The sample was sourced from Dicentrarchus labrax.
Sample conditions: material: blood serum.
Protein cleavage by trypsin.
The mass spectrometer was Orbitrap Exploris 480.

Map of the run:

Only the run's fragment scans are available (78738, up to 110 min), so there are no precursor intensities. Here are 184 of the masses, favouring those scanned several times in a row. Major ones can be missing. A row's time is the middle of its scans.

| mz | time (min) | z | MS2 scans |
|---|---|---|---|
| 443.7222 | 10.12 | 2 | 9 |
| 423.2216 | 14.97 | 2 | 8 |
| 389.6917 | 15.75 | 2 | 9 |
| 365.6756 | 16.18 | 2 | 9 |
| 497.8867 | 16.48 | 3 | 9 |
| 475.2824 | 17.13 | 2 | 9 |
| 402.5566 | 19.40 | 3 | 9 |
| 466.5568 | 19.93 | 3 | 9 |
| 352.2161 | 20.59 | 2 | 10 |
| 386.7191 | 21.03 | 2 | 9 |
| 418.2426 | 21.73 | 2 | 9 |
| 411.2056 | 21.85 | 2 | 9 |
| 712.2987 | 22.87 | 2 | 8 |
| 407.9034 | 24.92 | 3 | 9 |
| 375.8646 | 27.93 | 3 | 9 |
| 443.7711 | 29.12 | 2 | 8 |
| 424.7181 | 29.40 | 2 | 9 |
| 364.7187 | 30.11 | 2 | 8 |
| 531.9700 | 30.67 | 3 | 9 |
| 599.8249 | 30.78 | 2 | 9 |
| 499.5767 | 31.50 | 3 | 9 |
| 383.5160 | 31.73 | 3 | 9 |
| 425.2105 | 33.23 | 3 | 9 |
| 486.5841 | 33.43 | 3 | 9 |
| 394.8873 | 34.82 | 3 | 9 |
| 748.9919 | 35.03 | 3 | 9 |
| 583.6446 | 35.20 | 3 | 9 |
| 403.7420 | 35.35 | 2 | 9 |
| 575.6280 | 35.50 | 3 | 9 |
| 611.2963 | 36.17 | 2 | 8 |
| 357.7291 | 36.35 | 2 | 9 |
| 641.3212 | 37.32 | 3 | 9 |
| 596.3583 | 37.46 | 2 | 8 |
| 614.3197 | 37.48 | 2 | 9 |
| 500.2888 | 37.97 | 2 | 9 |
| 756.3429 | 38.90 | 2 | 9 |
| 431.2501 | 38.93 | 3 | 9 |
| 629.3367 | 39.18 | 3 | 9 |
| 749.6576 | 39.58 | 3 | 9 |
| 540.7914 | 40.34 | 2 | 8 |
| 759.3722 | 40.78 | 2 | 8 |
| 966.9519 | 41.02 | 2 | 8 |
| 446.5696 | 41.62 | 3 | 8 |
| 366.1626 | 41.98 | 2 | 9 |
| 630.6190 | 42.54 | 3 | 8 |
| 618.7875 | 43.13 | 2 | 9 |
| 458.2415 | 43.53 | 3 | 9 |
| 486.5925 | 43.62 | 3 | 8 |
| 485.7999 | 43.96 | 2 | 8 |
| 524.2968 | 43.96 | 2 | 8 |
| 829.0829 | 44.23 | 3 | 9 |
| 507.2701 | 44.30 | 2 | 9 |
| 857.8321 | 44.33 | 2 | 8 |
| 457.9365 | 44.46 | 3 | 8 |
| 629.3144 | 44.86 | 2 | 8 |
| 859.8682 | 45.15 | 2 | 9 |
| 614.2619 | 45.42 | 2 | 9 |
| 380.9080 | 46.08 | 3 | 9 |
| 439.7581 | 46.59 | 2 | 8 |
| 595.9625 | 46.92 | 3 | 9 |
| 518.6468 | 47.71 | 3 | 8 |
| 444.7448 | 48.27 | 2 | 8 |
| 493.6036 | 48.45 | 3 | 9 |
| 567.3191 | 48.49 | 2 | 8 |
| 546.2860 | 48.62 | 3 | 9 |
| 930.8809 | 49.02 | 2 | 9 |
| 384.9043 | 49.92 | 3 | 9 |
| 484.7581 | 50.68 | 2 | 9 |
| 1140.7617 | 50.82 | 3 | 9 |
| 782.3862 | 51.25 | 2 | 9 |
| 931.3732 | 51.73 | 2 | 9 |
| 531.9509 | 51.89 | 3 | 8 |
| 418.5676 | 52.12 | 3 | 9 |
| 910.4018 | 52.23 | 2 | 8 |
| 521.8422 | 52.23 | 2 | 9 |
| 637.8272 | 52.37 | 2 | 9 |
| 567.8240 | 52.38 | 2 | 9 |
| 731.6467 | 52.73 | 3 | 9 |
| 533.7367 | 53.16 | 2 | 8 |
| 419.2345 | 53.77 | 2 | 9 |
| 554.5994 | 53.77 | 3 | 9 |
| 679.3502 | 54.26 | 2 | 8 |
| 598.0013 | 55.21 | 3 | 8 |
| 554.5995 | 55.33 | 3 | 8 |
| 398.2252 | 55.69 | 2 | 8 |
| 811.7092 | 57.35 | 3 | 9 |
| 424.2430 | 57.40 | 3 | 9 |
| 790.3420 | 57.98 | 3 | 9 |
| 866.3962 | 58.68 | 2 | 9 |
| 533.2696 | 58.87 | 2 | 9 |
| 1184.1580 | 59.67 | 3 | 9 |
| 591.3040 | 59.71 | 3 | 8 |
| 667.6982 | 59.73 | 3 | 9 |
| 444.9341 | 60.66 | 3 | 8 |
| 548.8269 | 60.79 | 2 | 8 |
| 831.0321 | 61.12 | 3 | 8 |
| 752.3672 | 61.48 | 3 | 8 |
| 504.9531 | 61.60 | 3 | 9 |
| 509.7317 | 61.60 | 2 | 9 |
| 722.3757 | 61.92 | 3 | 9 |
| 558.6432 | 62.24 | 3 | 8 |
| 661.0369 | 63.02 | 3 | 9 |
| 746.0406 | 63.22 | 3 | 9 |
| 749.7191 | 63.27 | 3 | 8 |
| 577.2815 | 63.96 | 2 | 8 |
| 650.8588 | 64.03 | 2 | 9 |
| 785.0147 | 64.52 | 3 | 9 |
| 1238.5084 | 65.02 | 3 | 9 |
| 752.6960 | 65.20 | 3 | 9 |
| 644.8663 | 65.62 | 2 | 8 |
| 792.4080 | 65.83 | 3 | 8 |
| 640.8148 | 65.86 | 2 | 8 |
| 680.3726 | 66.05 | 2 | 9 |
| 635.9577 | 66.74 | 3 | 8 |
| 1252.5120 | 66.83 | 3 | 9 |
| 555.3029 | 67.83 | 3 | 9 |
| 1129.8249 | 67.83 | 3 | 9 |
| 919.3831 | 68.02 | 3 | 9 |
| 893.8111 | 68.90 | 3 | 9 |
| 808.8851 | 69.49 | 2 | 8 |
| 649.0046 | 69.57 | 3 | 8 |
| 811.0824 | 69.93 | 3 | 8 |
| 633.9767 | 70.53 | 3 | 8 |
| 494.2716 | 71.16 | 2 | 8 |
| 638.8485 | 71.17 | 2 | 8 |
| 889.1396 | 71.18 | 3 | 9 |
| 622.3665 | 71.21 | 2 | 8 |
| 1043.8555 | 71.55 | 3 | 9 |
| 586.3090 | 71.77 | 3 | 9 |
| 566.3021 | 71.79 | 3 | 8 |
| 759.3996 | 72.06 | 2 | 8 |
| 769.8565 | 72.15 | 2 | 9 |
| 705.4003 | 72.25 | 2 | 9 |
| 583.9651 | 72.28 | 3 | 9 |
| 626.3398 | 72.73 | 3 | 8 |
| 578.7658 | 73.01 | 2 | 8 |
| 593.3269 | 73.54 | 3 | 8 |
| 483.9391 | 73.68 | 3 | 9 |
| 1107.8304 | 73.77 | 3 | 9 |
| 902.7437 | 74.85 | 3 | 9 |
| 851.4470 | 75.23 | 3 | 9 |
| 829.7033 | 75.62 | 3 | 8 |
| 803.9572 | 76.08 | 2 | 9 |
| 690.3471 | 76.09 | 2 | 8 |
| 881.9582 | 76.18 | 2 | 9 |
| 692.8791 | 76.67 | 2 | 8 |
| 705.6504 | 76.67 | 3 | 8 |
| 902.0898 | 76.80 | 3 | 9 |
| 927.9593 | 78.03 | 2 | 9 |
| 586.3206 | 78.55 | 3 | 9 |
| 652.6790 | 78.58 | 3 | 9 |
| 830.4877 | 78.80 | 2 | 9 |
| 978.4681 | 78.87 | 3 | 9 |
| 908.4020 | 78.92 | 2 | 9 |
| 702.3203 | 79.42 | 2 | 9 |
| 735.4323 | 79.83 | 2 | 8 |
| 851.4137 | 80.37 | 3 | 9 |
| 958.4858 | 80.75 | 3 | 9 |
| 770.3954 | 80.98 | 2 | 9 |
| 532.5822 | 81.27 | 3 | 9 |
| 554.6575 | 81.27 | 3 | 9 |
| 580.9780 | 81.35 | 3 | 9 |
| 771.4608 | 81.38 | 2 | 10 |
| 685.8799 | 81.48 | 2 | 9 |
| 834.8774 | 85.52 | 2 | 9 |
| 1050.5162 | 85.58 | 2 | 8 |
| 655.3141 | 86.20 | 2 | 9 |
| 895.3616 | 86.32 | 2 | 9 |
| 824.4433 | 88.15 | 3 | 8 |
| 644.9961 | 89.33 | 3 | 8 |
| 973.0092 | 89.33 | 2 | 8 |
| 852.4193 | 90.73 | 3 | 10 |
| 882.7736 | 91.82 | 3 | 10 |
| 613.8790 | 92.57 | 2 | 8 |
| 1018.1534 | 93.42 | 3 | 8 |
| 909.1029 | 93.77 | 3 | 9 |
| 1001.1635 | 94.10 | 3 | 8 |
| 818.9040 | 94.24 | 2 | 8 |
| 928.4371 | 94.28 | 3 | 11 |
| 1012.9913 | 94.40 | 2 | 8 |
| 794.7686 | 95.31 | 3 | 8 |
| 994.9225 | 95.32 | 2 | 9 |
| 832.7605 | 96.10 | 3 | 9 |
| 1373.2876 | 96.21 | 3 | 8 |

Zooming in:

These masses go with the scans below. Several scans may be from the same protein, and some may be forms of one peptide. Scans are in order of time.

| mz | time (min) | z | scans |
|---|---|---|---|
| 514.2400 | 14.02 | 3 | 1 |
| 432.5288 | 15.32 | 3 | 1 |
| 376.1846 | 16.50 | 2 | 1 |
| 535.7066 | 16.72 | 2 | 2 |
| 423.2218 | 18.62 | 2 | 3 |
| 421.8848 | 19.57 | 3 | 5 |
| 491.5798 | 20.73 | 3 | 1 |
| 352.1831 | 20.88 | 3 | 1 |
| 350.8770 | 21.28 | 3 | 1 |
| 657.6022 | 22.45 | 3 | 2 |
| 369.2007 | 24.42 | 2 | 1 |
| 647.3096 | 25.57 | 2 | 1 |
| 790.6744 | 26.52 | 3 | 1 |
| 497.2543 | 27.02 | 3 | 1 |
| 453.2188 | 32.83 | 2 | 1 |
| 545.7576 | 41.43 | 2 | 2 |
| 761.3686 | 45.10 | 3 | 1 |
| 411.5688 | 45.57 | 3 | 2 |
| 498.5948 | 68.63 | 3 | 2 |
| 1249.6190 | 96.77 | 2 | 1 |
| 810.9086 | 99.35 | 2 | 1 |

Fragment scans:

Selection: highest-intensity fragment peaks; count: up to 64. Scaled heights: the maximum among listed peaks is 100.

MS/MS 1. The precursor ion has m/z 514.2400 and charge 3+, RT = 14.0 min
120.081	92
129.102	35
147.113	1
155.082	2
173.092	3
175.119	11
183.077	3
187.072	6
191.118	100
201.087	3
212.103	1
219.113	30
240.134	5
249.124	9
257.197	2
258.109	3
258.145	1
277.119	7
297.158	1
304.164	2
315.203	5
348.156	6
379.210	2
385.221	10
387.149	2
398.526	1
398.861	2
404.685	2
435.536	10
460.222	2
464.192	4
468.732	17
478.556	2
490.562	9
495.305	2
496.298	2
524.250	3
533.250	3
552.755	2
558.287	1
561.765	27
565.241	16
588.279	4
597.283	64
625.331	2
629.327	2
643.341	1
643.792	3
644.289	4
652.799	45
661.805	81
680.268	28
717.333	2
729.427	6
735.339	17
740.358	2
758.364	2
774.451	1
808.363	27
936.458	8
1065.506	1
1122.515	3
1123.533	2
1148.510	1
Ions assigned:
a2	191.118
F immonium	120.081
y11 2+	661.805
y10 2+	597.283
y11-H2O 2+	652.799
b2	219.113
y5	680.268
y6	808.363
y9 2+	561.765
y12 2+	735.339
y7 2+	468.732
y4	565.241
y1	175.119
FE-CO internal	249.124
y12 3+	490.562
y7	936.458
FE internal	277.119
b3	348.156
GE internal	187.072
EK-H2O internal	240.134
y3	464.192
y10-H2O 2+	588.279
y8-H2O 2+	524.250
EA-H2O internal	183.077
EA-CO internal	173.092
y9	1122.515
y8 2+	533.250
EA internal	201.087
EAG internal	258.109
KK internal	257.197
y9-H2O 2+	552.755
y6 2+	404.685
y7-NH3 2+	460.222
y2	304.164
EAGE internal	387.149
y10 3+ isotope	398.861
y8	1065.506
y10 3+	398.526
EK internal	258.145
Best match: AFEAGEKKDTC(cam)ER 0.99

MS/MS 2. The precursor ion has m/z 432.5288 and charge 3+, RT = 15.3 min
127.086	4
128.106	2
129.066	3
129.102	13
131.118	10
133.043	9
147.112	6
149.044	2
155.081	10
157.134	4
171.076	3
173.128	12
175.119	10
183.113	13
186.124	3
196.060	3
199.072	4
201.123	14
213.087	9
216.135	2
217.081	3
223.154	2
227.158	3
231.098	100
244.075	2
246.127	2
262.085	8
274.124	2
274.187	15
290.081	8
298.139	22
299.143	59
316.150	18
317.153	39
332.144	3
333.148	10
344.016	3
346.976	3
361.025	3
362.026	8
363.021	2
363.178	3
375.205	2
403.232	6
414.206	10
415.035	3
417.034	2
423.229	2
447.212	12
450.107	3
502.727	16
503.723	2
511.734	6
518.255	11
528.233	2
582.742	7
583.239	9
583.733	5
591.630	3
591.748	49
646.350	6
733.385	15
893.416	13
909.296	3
Ions assigned:
y9 2+	591.748
y8-H2O 2+	502.727
y2	274.187
y6	733.385
y7	893.416
y7 2+	447.212
y4	518.255
y1	175.119
y9-NH3 2+	583.239
C(cam) immonium	133.043
y9-H2O 2+	582.742
y8 2+	511.734
y5	646.350
y3	403.232
b2	274.124
a2	246.127
Best match: LC(cam)EC(cam)SKDEVR 0.99

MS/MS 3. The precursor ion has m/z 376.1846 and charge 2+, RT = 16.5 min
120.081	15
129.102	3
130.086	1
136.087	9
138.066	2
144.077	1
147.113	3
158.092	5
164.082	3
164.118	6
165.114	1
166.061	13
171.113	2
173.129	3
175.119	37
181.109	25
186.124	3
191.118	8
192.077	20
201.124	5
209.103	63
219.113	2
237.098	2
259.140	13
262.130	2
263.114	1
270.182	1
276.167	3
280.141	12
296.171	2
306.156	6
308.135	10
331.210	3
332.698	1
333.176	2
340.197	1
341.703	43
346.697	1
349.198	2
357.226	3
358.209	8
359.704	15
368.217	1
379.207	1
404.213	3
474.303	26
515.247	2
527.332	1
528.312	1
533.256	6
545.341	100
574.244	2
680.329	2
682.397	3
Against scan 1, the neutral mass is about 789.34 Da lighter. Recurring here: that scan's b2. Shifted by that mass: that scan's y7 to 147.113 (y1 here), y9 to 333.176 (y3 here).
Ions assigned:
F immonium	120.081
a2	191.118
y5	533.256
y4	404.213
y1	147.113
y1-H2O	129.102
y6	680.329
y3	333.176
b2	219.113
y5-H2O	515.247
y1-NH3	130.086
Best match: AFEAGEK 0.75

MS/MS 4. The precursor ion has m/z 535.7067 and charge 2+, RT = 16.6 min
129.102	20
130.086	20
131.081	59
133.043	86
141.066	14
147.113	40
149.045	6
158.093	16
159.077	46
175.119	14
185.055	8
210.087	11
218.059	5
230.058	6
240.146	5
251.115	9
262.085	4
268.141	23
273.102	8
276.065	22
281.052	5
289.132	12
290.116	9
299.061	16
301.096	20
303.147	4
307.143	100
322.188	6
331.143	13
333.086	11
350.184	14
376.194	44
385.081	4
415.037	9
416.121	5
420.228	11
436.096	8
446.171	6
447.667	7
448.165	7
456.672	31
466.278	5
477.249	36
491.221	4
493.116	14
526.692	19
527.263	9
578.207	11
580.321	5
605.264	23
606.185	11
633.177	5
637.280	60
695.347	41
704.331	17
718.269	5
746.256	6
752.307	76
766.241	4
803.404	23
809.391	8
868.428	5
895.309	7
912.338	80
Ions assigned:
y2	307.143
C(cam) immonium	133.043
y7	912.338
y6	752.307
y5	637.280
a2	131.081
b2	159.077
y1	147.113
y4	477.249
y7 2+	456.672
C(cam)D internal	276.065
y1-H2O	129.102
y1-NH3	130.086
b3-H2O	301.096
b2-H2O	141.066
C(cam)DC(cam)G internal	493.116
C(cam)GI internal	331.143
y2-H2O	289.132
y3	420.228
DC(cam)G internal	333.086
y2-NH3	290.116
C(cam)DC(cam) internal	436.096
y7-NH3	895.309
y7-H2O 2+ isotope	448.165
y7-H2O 2+	447.667
b7-H2O	746.256
DC(cam)GI internal	446.171
C(cam)G internal	218.059
b6-H2O	633.177
b4-H2O	416.121
TC(cam) internal	262.085
Best match: GTC(cam)DC(cam)GIC(cam)K 0.99

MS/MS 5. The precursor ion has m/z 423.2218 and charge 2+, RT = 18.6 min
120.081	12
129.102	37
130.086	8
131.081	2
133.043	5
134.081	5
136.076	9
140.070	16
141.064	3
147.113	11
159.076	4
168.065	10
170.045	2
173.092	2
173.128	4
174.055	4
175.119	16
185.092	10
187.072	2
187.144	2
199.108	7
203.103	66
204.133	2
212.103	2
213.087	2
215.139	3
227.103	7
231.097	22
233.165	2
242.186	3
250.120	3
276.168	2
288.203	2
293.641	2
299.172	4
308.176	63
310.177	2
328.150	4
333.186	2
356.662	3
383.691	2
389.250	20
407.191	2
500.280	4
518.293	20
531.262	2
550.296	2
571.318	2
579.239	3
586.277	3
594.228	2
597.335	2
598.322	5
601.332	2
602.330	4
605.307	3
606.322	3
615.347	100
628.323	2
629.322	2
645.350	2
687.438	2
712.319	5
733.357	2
Ions assigned:
y5	615.347
a2	203.103
y5 2+	308.176
b2	231.097
y4	518.293
y3	389.250
y1	175.119
EP-CO internal	199.108
EP internal	227.103
y5-NH3	598.322
y5-H2O 2+	299.172
y4-H2O	500.280
b3	328.150
TI internal	215.139
y2	288.203
y5-H2O	597.335
b2-H2O	213.087
TI-CO internal	187.144
Best match: TEPETIR 0.99

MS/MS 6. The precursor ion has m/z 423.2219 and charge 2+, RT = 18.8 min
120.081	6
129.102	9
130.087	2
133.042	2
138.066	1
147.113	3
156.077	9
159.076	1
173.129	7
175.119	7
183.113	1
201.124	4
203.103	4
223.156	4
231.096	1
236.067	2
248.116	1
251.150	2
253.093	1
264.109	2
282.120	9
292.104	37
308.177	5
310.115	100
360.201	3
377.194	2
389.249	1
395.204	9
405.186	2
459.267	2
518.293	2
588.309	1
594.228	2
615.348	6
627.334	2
The same precursor as scan 5 and at about the same time. Shared peaks include scan 5's b2, y1, y3, y4, y5 and y5 2+.
Ions assigned:
y1	175.119
y5	615.348
y5 2+	308.177
a2	203.103
y4	518.293
y3	389.249
b2	231.096
Best match: TEPETIR 0.90

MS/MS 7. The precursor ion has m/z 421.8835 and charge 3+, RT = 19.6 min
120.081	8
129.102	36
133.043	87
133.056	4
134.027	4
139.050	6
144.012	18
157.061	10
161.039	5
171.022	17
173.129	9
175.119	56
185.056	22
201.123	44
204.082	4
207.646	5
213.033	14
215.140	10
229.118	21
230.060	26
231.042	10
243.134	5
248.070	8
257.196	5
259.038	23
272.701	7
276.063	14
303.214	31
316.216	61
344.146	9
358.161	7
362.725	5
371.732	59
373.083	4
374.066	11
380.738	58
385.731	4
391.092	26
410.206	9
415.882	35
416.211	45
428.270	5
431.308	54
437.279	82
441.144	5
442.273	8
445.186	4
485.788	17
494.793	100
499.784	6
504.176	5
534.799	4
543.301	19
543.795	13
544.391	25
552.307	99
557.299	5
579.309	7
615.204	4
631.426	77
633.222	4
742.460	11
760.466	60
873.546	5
Ions assigned:
y8 2+	494.793
y9 2+	552.307
a1	133.043
y7 2+	437.279
y5	631.426
y5 2+	316.216
y6	760.466
y6-H2O 2+	371.732
y6 2+	380.738
y1	175.119
y3	431.308
precursor-NH3 3+	416.211
SL internal	201.123
precursor-H2O 3+	415.882
y2	303.214
b3	391.092
y4	544.391
DL internal	229.118
y9-H2O 2+	543.301
y8-H2O 2+	485.788
b2	276.063
y9-NH3 2+	543.795
y6-H2O	742.460
LE-CO internal	215.140
DDL internal	344.146
SL-CO internal	173.129
a2	248.070
y4 2+	272.701
DLE internal	358.161
LE internal	243.134
y7	873.546
y7-H2O 2+	428.270
KK internal	257.196
y3-NH3 2+	207.646
b4	504.176
b5	633.222
b3-H2O	373.083
b5-H2O	615.204
Best match: C(cam)DDLESLKKR 0.99

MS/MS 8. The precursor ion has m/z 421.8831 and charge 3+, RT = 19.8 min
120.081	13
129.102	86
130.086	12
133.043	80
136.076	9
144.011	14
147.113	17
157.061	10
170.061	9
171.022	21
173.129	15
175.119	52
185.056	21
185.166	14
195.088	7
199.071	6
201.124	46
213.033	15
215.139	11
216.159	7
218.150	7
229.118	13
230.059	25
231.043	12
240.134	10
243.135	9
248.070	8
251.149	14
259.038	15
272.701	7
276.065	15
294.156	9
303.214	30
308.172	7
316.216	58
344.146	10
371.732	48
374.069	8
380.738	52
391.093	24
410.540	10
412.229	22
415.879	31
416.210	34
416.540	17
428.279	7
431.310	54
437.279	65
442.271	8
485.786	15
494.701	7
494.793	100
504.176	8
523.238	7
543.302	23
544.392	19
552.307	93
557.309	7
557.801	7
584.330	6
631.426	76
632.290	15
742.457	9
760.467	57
The same precursor as scan 7 and at about the same time. Recurring here: scan 7's y4 2+, y5, y5 2+, y6, y6 2+, y7 2+, y8 2+ and y9 2+.
Ions assigned:
y8 2+	494.793
y9 2+	552.307
a1	133.043
y5	631.426
y7 2+	437.279
y5 2+	316.216
y6	760.467
y3	431.310
y6 2+	380.738
y1	175.119
y6-H2O 2+	371.732
SL internal	201.124
precursor-NH3 3+	416.210
precursor-H2O 3+	415.879
y2	303.214
b3	391.093
y9-H2O 2+	543.302
y4	544.392
y8-H2O 2+	485.786
SL-CO internal	173.129
b2	276.065
DL internal	229.118
LE-CO internal	215.139
DDL internal	344.146
y6-H2O	742.457
LE internal	243.135
a2	248.070
b4	504.176
y3 2+	216.159
y7-H2O 2+	428.279
y4 2+	272.701
Best match: C(cam)DDLESLKKR 0.99

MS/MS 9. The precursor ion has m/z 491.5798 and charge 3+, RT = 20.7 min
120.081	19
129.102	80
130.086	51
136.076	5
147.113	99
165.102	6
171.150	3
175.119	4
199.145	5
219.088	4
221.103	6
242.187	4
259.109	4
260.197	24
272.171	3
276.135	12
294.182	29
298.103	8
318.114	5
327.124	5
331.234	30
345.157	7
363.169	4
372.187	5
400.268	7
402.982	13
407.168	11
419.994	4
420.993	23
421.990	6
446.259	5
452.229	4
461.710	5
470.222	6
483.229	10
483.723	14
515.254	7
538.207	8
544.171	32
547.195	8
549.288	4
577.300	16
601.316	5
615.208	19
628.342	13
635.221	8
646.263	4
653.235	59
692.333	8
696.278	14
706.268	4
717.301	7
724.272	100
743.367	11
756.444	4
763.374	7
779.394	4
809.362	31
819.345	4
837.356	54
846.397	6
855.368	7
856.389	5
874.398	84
Ions assigned:
y5	628.342
b4	547.195
y4	515.254
b6	717.301
y1	175.119
y6	756.444
b5	646.263
y2	272.171
Best match: RN(deam)C(cam)DVAKIENPR 0.70

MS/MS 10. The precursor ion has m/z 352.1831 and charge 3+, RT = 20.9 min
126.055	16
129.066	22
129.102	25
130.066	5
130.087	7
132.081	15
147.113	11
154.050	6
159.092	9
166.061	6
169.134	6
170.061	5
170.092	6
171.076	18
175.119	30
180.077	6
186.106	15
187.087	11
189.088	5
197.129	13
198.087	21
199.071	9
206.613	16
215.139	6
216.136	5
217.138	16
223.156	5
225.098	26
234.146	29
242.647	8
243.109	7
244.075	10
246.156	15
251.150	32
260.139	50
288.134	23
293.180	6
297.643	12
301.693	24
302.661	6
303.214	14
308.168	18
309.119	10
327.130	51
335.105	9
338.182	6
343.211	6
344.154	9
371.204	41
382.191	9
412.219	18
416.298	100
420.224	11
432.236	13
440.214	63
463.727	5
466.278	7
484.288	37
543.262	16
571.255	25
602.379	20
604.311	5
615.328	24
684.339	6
Ions assigned: none
Best match: unknown

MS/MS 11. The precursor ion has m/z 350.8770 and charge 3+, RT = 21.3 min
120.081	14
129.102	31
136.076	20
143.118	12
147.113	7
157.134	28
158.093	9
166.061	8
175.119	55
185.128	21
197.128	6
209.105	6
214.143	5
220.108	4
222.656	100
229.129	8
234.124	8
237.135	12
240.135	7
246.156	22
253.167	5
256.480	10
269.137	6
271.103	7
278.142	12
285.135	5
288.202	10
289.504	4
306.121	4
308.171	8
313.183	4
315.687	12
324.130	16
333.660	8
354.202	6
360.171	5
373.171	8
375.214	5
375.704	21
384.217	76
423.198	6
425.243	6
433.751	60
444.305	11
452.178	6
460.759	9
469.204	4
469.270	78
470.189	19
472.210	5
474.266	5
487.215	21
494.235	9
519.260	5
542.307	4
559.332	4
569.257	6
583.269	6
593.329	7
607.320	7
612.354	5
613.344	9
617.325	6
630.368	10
Ions assigned:
y3 2+	222.656
y8 2+	469.270
y6 2+	384.217
y7 2+	433.751
y1	175.119
a2	157.134
y6-NH3 2+	375.704
b2	185.128
HAD internal	324.130
VH internal	237.135
y5 2+	315.687
y3	444.305
y6 3+	256.480
y5	630.368
y1-NH3	158.093
y8-NH3 2+	460.759
y5-NH3	613.344
AVH internal	308.171
b6	607.320
VHAD internal	423.198
HA internal	209.105
y5-H2O	612.354
y3-NH3 2+	214.143
y6-H2O 2+	375.214
y7 3+	289.504
y4	559.332
y4-NH3	542.307
y8 3+	313.183
Best match: LAVHADLRR 0.99

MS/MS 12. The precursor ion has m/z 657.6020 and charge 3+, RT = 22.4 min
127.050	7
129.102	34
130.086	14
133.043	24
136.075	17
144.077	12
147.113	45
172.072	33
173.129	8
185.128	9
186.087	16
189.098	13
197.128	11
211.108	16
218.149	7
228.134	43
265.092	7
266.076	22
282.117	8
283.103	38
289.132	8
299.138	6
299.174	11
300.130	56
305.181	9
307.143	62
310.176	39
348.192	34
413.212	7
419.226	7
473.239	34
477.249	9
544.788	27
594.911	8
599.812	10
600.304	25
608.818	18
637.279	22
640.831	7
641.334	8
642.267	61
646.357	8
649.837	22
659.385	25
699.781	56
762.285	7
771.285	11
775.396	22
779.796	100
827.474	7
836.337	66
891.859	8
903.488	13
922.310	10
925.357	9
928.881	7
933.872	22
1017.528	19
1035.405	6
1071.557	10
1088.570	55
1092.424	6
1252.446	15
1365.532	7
Against scan 4, the neutral mass is about 900.39 Da heavier. Shared peaks include that scan's y1, y2, y4 and y5.
Ions assigned:
y13 2+	779.796
y14 2+	836.337
y2	307.143
y11 2+	642.267
y12 2+	699.781
b3	300.130
y1	147.113
b3-NH3	283.103
y1-H2O	129.102
b2	172.072
C(cam) immonium	133.043
y5	637.279
GQ internal	186.087
y1-NH3	130.086
a2	144.077
y13-NH3 2+	771.285
y4	477.249
y2-H2O	289.132
y15-NH3 2+	891.859
b3-H2O	282.117
b4	413.212
y16 2+	928.881
Best match: NGQIC(cam)N(deam)GRGTC(cam)DC(cam)GIC(cam)K 0.98

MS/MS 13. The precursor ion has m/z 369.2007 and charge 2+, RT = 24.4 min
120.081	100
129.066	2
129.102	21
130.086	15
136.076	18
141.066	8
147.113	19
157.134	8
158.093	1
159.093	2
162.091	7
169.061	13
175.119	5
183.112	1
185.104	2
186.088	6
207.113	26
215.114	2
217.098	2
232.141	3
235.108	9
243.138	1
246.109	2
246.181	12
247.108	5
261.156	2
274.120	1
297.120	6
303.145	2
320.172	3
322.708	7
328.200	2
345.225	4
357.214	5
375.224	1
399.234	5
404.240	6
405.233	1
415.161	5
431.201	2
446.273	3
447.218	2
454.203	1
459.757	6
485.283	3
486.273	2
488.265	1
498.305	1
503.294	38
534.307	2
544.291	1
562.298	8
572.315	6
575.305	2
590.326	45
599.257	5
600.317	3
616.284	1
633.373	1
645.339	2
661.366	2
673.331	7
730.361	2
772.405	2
Ions assigned:
F immonium	120.081
y6	590.326
y5	503.294
a2	207.113
b2	235.108
y6-H2O	572.315
y1	175.119
y3	345.225
y2	232.141
y4	446.273
y5-H2O	485.283
y3-NH3	328.200
y2-NH3	215.114
b2-H2O	217.098
SGT internal	246.109
b3-H2O	274.120
y1-NH3	158.093
Best match: FSGTLGR 0.99

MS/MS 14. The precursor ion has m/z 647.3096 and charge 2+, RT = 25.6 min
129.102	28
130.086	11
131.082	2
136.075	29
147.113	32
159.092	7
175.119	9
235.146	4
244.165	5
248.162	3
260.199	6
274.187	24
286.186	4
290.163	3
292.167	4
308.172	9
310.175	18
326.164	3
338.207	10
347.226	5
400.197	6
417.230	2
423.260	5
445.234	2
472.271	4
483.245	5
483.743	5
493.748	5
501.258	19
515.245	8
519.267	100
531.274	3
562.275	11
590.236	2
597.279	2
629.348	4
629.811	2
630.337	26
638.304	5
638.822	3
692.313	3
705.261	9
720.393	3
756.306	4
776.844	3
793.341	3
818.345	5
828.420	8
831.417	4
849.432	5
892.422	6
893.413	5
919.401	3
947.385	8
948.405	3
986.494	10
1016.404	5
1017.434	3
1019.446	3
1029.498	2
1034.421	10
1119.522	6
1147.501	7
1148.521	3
Ions assigned:
y1	147.113
y1-H2O	129.102
y1-NH3	130.086
b9	1034.421
b6	705.261
b8	947.385
b10	1147.501
y2	260.199
b9-H2O	1016.404
y3	347.226
precursor-H2O 2+	638.304
b7	818.345
a2	131.082
b5	590.236
Best match: SARC(cam)DDLESLK 0.99

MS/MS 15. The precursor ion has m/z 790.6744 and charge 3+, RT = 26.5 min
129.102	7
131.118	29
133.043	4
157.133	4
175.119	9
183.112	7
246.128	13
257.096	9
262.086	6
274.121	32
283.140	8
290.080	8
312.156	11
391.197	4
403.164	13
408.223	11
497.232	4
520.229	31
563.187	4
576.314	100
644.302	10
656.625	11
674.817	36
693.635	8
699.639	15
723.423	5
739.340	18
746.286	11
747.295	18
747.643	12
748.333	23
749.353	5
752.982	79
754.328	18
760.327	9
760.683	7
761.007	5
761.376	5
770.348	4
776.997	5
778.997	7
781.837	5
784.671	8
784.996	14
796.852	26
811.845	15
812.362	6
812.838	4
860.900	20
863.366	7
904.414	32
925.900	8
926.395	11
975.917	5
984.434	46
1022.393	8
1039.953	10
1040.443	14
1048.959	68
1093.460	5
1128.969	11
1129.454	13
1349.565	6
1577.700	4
Relative to scan 2, the neutral mass is about 1074.44 Da heavier. Shared peaks include that scan's b2 and y1. Shifted by that mass, divided by the ion's charge: scan 2's y7 2+ to 984.434 (y16 2+ here), y8 2+ to 1048.959 (y17 2+ here), y9 2+ to 1128.969 (y18 2+ here).
Ions assigned:
y18 3+	752.982
y17 2+	1048.959
y16 2+	984.434
y11 2+	674.817
b2	274.121
y15 2+	904.414
y4	520.229
y13 2+	796.852
y6	748.333
y14 2+	860.900
y12 2+	739.340
b12 2+	754.328
b13 2+	811.845
y17 3+	699.639
precursor-NH3 3+	784.996
y17-NH3 2+	1040.443
a2	246.128
b3	403.164
b15 2+ isotope	926.395
y18 2+	1128.969
y16 3+	656.625
y17-H2O 2+	1039.953
y1	175.119
b8	1022.393
b15 2+	925.900
precursor-H2O 3+	784.671
C(cam)E internal	290.080
y7	863.366
C(cam)E-CO internal	262.086
y9	1093.460
y16-NH3 2+	975.917
C(cam) immonium	133.043
Best match: LC(cam)EC(cam)SKDEVRTEDLDANC(cam)R 0.99

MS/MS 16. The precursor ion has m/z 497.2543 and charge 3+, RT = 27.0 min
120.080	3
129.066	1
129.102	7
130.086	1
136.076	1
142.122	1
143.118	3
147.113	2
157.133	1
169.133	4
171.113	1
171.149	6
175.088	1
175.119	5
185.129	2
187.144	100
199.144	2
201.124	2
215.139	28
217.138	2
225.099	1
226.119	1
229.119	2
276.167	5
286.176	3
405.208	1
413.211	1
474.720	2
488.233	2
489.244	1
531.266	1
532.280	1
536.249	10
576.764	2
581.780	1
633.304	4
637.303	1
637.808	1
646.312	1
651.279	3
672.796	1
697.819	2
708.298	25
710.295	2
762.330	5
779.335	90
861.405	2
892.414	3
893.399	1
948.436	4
Ions assigned:
a2	171.149
y1	175.119
y6	762.330
y8	948.436
b2	199.144
y7	861.405
y8 2+	474.720
y10 2+	581.780
y11 2+	646.312
y11-NH3 2+	637.808
y11-H2O 2+	637.303
y9 2+	531.266
y4	532.280
Best match: VVETLSVDDNKDR 0.90

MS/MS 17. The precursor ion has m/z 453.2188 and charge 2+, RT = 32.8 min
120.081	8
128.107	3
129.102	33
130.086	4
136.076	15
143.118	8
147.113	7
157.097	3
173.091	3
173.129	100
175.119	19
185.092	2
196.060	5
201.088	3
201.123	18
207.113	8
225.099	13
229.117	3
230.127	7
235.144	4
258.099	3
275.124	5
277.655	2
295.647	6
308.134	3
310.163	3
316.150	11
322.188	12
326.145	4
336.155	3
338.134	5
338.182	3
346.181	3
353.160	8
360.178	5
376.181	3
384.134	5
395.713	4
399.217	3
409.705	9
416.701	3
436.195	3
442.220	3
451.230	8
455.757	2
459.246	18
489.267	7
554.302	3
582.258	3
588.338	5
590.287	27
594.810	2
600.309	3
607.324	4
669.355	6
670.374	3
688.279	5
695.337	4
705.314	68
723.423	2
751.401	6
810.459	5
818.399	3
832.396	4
Ions assigned:
a2	173.129
y5	705.314
y4	590.287
y1	175.119
b2	201.123
y3	459.246
y2	322.188
b3	316.150
y6 2+	409.705
F immonium	120.081
y5 2+	353.160
y4 2+	295.647
DMH internal	384.134
y6	818.399
LD internal	229.117
y3-NH3	442.220
Best match: SLDMHFR 0.99

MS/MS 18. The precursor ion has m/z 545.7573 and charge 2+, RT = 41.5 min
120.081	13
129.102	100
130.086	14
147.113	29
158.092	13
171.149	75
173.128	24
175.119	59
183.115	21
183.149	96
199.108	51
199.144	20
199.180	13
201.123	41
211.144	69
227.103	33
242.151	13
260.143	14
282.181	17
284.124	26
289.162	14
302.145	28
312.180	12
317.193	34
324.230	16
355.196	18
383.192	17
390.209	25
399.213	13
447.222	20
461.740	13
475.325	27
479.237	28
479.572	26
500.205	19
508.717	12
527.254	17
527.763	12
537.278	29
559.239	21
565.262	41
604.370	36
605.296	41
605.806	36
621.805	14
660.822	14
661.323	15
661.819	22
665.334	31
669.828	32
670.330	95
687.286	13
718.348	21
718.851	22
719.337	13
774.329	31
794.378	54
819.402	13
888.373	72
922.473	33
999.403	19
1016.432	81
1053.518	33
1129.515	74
Ions assigned:
y1-H2O	129.102
y5	604.370
y1	147.113
y4	475.325
y1-NH3	130.086
Best match: C(pyrocam)DDLESLKK 0.35

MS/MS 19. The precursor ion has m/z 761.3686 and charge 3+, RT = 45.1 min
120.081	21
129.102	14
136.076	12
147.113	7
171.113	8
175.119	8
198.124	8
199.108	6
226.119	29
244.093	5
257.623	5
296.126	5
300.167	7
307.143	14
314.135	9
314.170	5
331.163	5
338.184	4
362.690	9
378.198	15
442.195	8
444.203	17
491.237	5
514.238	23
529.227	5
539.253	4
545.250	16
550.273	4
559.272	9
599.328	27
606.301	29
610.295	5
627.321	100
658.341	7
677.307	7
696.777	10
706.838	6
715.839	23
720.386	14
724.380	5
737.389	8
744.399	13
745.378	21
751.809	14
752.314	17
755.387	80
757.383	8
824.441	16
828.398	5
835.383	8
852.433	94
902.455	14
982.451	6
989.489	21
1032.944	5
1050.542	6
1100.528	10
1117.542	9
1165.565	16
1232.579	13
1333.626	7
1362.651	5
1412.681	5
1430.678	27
Ions assigned:
b5	627.321
b7	852.433
y6	755.387
PQ internal	226.119
a5	599.328
y12	1430.678
y12 2+	715.839
b4	514.238
F immonium	120.081
y8	989.489
y3	444.203
b10	1165.565
a7	824.441
y4	545.250
y6 2+	378.198
y2	307.143
y7	902.455
y1-H2O	129.102
y10	1232.579
y9-NH3	1100.528
b6 2+	362.690
y9	1117.542
PTD internal	314.135
y9 2+	559.272
PT-CO internal	171.113
QPTD internal	442.195
PQ-CO internal	198.124
y5	658.341
y11	1333.626
y1	147.113
b9	1050.542
PT internal	199.108
y12-H2O 2+	706.838
b12-H2O	1362.651
b6	724.380
DQ internal	244.093
b5-NH3	610.295
y14 2+	828.398
b4 2+	257.623
PTDQS internal	529.227
PTD-H2O internal	296.126
y9-H2O 2+	550.273
Best match: DRNQLPQPTDQSFPLTHC(cam)K 0.99

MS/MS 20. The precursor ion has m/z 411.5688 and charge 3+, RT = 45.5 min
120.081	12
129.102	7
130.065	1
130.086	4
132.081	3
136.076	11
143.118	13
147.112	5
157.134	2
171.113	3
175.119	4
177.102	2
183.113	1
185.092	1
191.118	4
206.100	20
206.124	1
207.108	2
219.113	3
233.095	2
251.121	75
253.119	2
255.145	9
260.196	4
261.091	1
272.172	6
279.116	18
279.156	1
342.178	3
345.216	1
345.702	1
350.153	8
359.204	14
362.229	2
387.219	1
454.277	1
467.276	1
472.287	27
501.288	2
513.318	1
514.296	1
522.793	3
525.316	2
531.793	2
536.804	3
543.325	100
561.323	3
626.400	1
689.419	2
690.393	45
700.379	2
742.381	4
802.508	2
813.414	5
Ions assigned:
a2	143.118
y1-H2O	129.102
y1	147.112
y2	260.196
y1-NH3	130.086
y9-H2O 2+	522.793
y5	561.323
b2	171.113
y9 2+	531.793
y6	689.419
y7	802.508
y6 2+	345.216
y8 2+	467.276
Best match: GLEMLKAETLK 0.90
Apparently also in the isolation window: MFALSPR [z=2] - y1 175.119, y2 272.172, b2 279.116, b3 350.153, y3 359.204, y4 472.287, y5 543.325, y6 690.393

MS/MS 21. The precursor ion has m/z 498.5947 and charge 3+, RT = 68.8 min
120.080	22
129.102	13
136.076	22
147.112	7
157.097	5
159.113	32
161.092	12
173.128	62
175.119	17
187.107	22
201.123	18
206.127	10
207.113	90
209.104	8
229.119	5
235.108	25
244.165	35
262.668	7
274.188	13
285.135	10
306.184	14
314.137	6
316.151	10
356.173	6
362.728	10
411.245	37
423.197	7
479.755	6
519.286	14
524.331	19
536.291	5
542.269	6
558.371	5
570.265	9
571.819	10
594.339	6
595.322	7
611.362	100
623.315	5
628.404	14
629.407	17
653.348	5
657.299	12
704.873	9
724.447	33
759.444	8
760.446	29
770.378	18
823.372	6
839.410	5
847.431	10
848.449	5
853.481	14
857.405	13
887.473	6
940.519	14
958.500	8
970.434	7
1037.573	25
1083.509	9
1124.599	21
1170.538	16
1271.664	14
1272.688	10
Ions assigned: none
Best match: unidentified

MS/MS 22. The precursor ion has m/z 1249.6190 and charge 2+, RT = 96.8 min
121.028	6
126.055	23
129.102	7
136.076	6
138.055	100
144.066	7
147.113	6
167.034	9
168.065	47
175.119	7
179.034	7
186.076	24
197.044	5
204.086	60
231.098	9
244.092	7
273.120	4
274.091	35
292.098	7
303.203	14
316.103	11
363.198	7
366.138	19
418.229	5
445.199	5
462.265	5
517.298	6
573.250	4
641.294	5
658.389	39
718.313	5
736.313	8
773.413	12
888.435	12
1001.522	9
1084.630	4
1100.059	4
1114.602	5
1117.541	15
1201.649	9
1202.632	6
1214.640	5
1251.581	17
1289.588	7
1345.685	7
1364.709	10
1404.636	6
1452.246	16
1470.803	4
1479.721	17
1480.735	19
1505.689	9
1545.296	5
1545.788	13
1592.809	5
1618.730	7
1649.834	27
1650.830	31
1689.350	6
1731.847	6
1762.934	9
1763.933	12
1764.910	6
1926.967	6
Ions assigned:
y6	658.389
y15 isotope	1650.830
y15	1649.834
y13 isotope	1480.735
y13	1479.721
y7	773.413
y8	888.435
y16 isotope	1763.933
y12	1364.709
y9	1001.522
y16	1762.934
y11	1201.649
b2	231.098
b6	736.313
y3	363.198
y1	175.119
Y immonium	136.076
b4	445.199
y14	1592.809
b6-H2O	718.313
y10	1114.602
y4	462.265
b5	573.250
Best match: TEVDQYIGIDYSLIDDPVVTSR 0.99

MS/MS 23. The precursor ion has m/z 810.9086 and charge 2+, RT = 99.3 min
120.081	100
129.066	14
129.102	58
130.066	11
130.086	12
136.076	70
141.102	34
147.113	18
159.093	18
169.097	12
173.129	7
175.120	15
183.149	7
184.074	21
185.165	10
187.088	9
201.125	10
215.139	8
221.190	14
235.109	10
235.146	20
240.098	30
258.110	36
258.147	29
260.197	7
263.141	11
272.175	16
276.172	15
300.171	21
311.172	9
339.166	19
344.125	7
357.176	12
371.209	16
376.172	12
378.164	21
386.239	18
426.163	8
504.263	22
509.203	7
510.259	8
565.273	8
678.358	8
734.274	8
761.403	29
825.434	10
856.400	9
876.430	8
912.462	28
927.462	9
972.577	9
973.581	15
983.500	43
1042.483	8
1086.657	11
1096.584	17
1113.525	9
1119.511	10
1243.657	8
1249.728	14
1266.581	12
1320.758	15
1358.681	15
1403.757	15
Ions assigned:
F immonium	120.081
Y immonium	136.076
y9	983.500
y8	912.462
b3	378.164
a2	235.146
y10	1096.584
y12	1358.681
y1	175.120
b2	263.141
y7	825.434
y11	1243.657
y6	678.358
y5	565.273
YDF internal	426.163
Best match: VYDFLASFLTTGMR 0.99

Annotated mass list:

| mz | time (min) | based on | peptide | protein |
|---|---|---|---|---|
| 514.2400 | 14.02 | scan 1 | AFEAGEKKDTC(cam)ER | a variant or close relative of Integrin beta (A0A8P4G446) |
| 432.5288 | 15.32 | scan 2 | LC(cam)EC(cam)SKDEVR | a variant or close relative of Integrin beta (A0A8P4G446) |
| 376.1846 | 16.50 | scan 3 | AFEAGEK (uncertain) | a variant or close relative of Integrin beta (A0A8P4G446), if the peptide is right |
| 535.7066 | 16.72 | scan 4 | GTC(cam)DC(cam)GIC(cam)K | a variant or close relative of Integrin beta (A0A8P4G446) |
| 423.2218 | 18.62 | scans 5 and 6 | TEPETIR | a variant or close relative of Integrin beta (A0A8P4G446) |
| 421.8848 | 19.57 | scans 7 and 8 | C(cam)DDLESLKKR | Integrin beta (A0A8P4G446) |
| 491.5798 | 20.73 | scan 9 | RN(deam)C(cam)DVAKIENPR (uncertain) | Integrin beta (A0A8P4G446), if the peptide is right |
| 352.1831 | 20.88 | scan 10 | unassigned | - |
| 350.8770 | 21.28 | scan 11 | LAVHADLRR | pltp |
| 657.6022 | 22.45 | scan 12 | NGQIC(cam)N(deam)GRGTC(cam)DC(cam)GIC(cam)K | a variant or close relative of Integrin beta (A0A8P4G446) |
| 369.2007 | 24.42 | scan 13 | FSGTLGR | pltp |
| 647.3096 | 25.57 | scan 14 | SARC(cam)DDLESLK | Integrin beta (A0A8P4G446) |
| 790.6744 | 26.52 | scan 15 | LC(cam)EC(cam)SKDEVRTEDLDANC(cam)R | a variant or close relative of Integrin beta (A0A8P4G446) |
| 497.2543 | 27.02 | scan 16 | VVETLSVDDNKDR | Collagen, type VI, alpha 3 (A0A8P4KB90) |
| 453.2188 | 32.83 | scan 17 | SLDMHFR | pltp |
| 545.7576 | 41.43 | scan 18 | C(pyrocam)DDLESLKK (only a guess) | Integrin beta (A0A8P4G446), if the peptide is right |
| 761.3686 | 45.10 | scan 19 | DRNQLPQPTDQSFPLTHC(cam)K | a variant or close relative of Integrin beta (A0A8P4G446) |
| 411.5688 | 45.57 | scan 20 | GLEMLKAETLK | pltp |
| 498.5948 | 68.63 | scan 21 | unassigned | - |
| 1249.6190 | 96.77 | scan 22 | TEVDQYIGIDYSLIDDPVVTSR | pltp |
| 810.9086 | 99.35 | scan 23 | VYDFLASFLTTGMR | pltp |

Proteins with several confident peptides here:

- Scans 1, 2, 4, 5, 6, 7, 8, 12, 14, 15 and 19: 9 peptides of Integrin beta (LOC127368572, A0A8P4G446) or of its close relatives. Scans 3, 9 and 18 may belong here too.
- Scans 11, 13, 17, 20, 22 and 23: 6 peptides of Phospholipid transfer protein (pltp, A0A8P4GRQ5). These scans cover residues 40-50, 167-187, 217-245 and 394-402 of its 493 residues.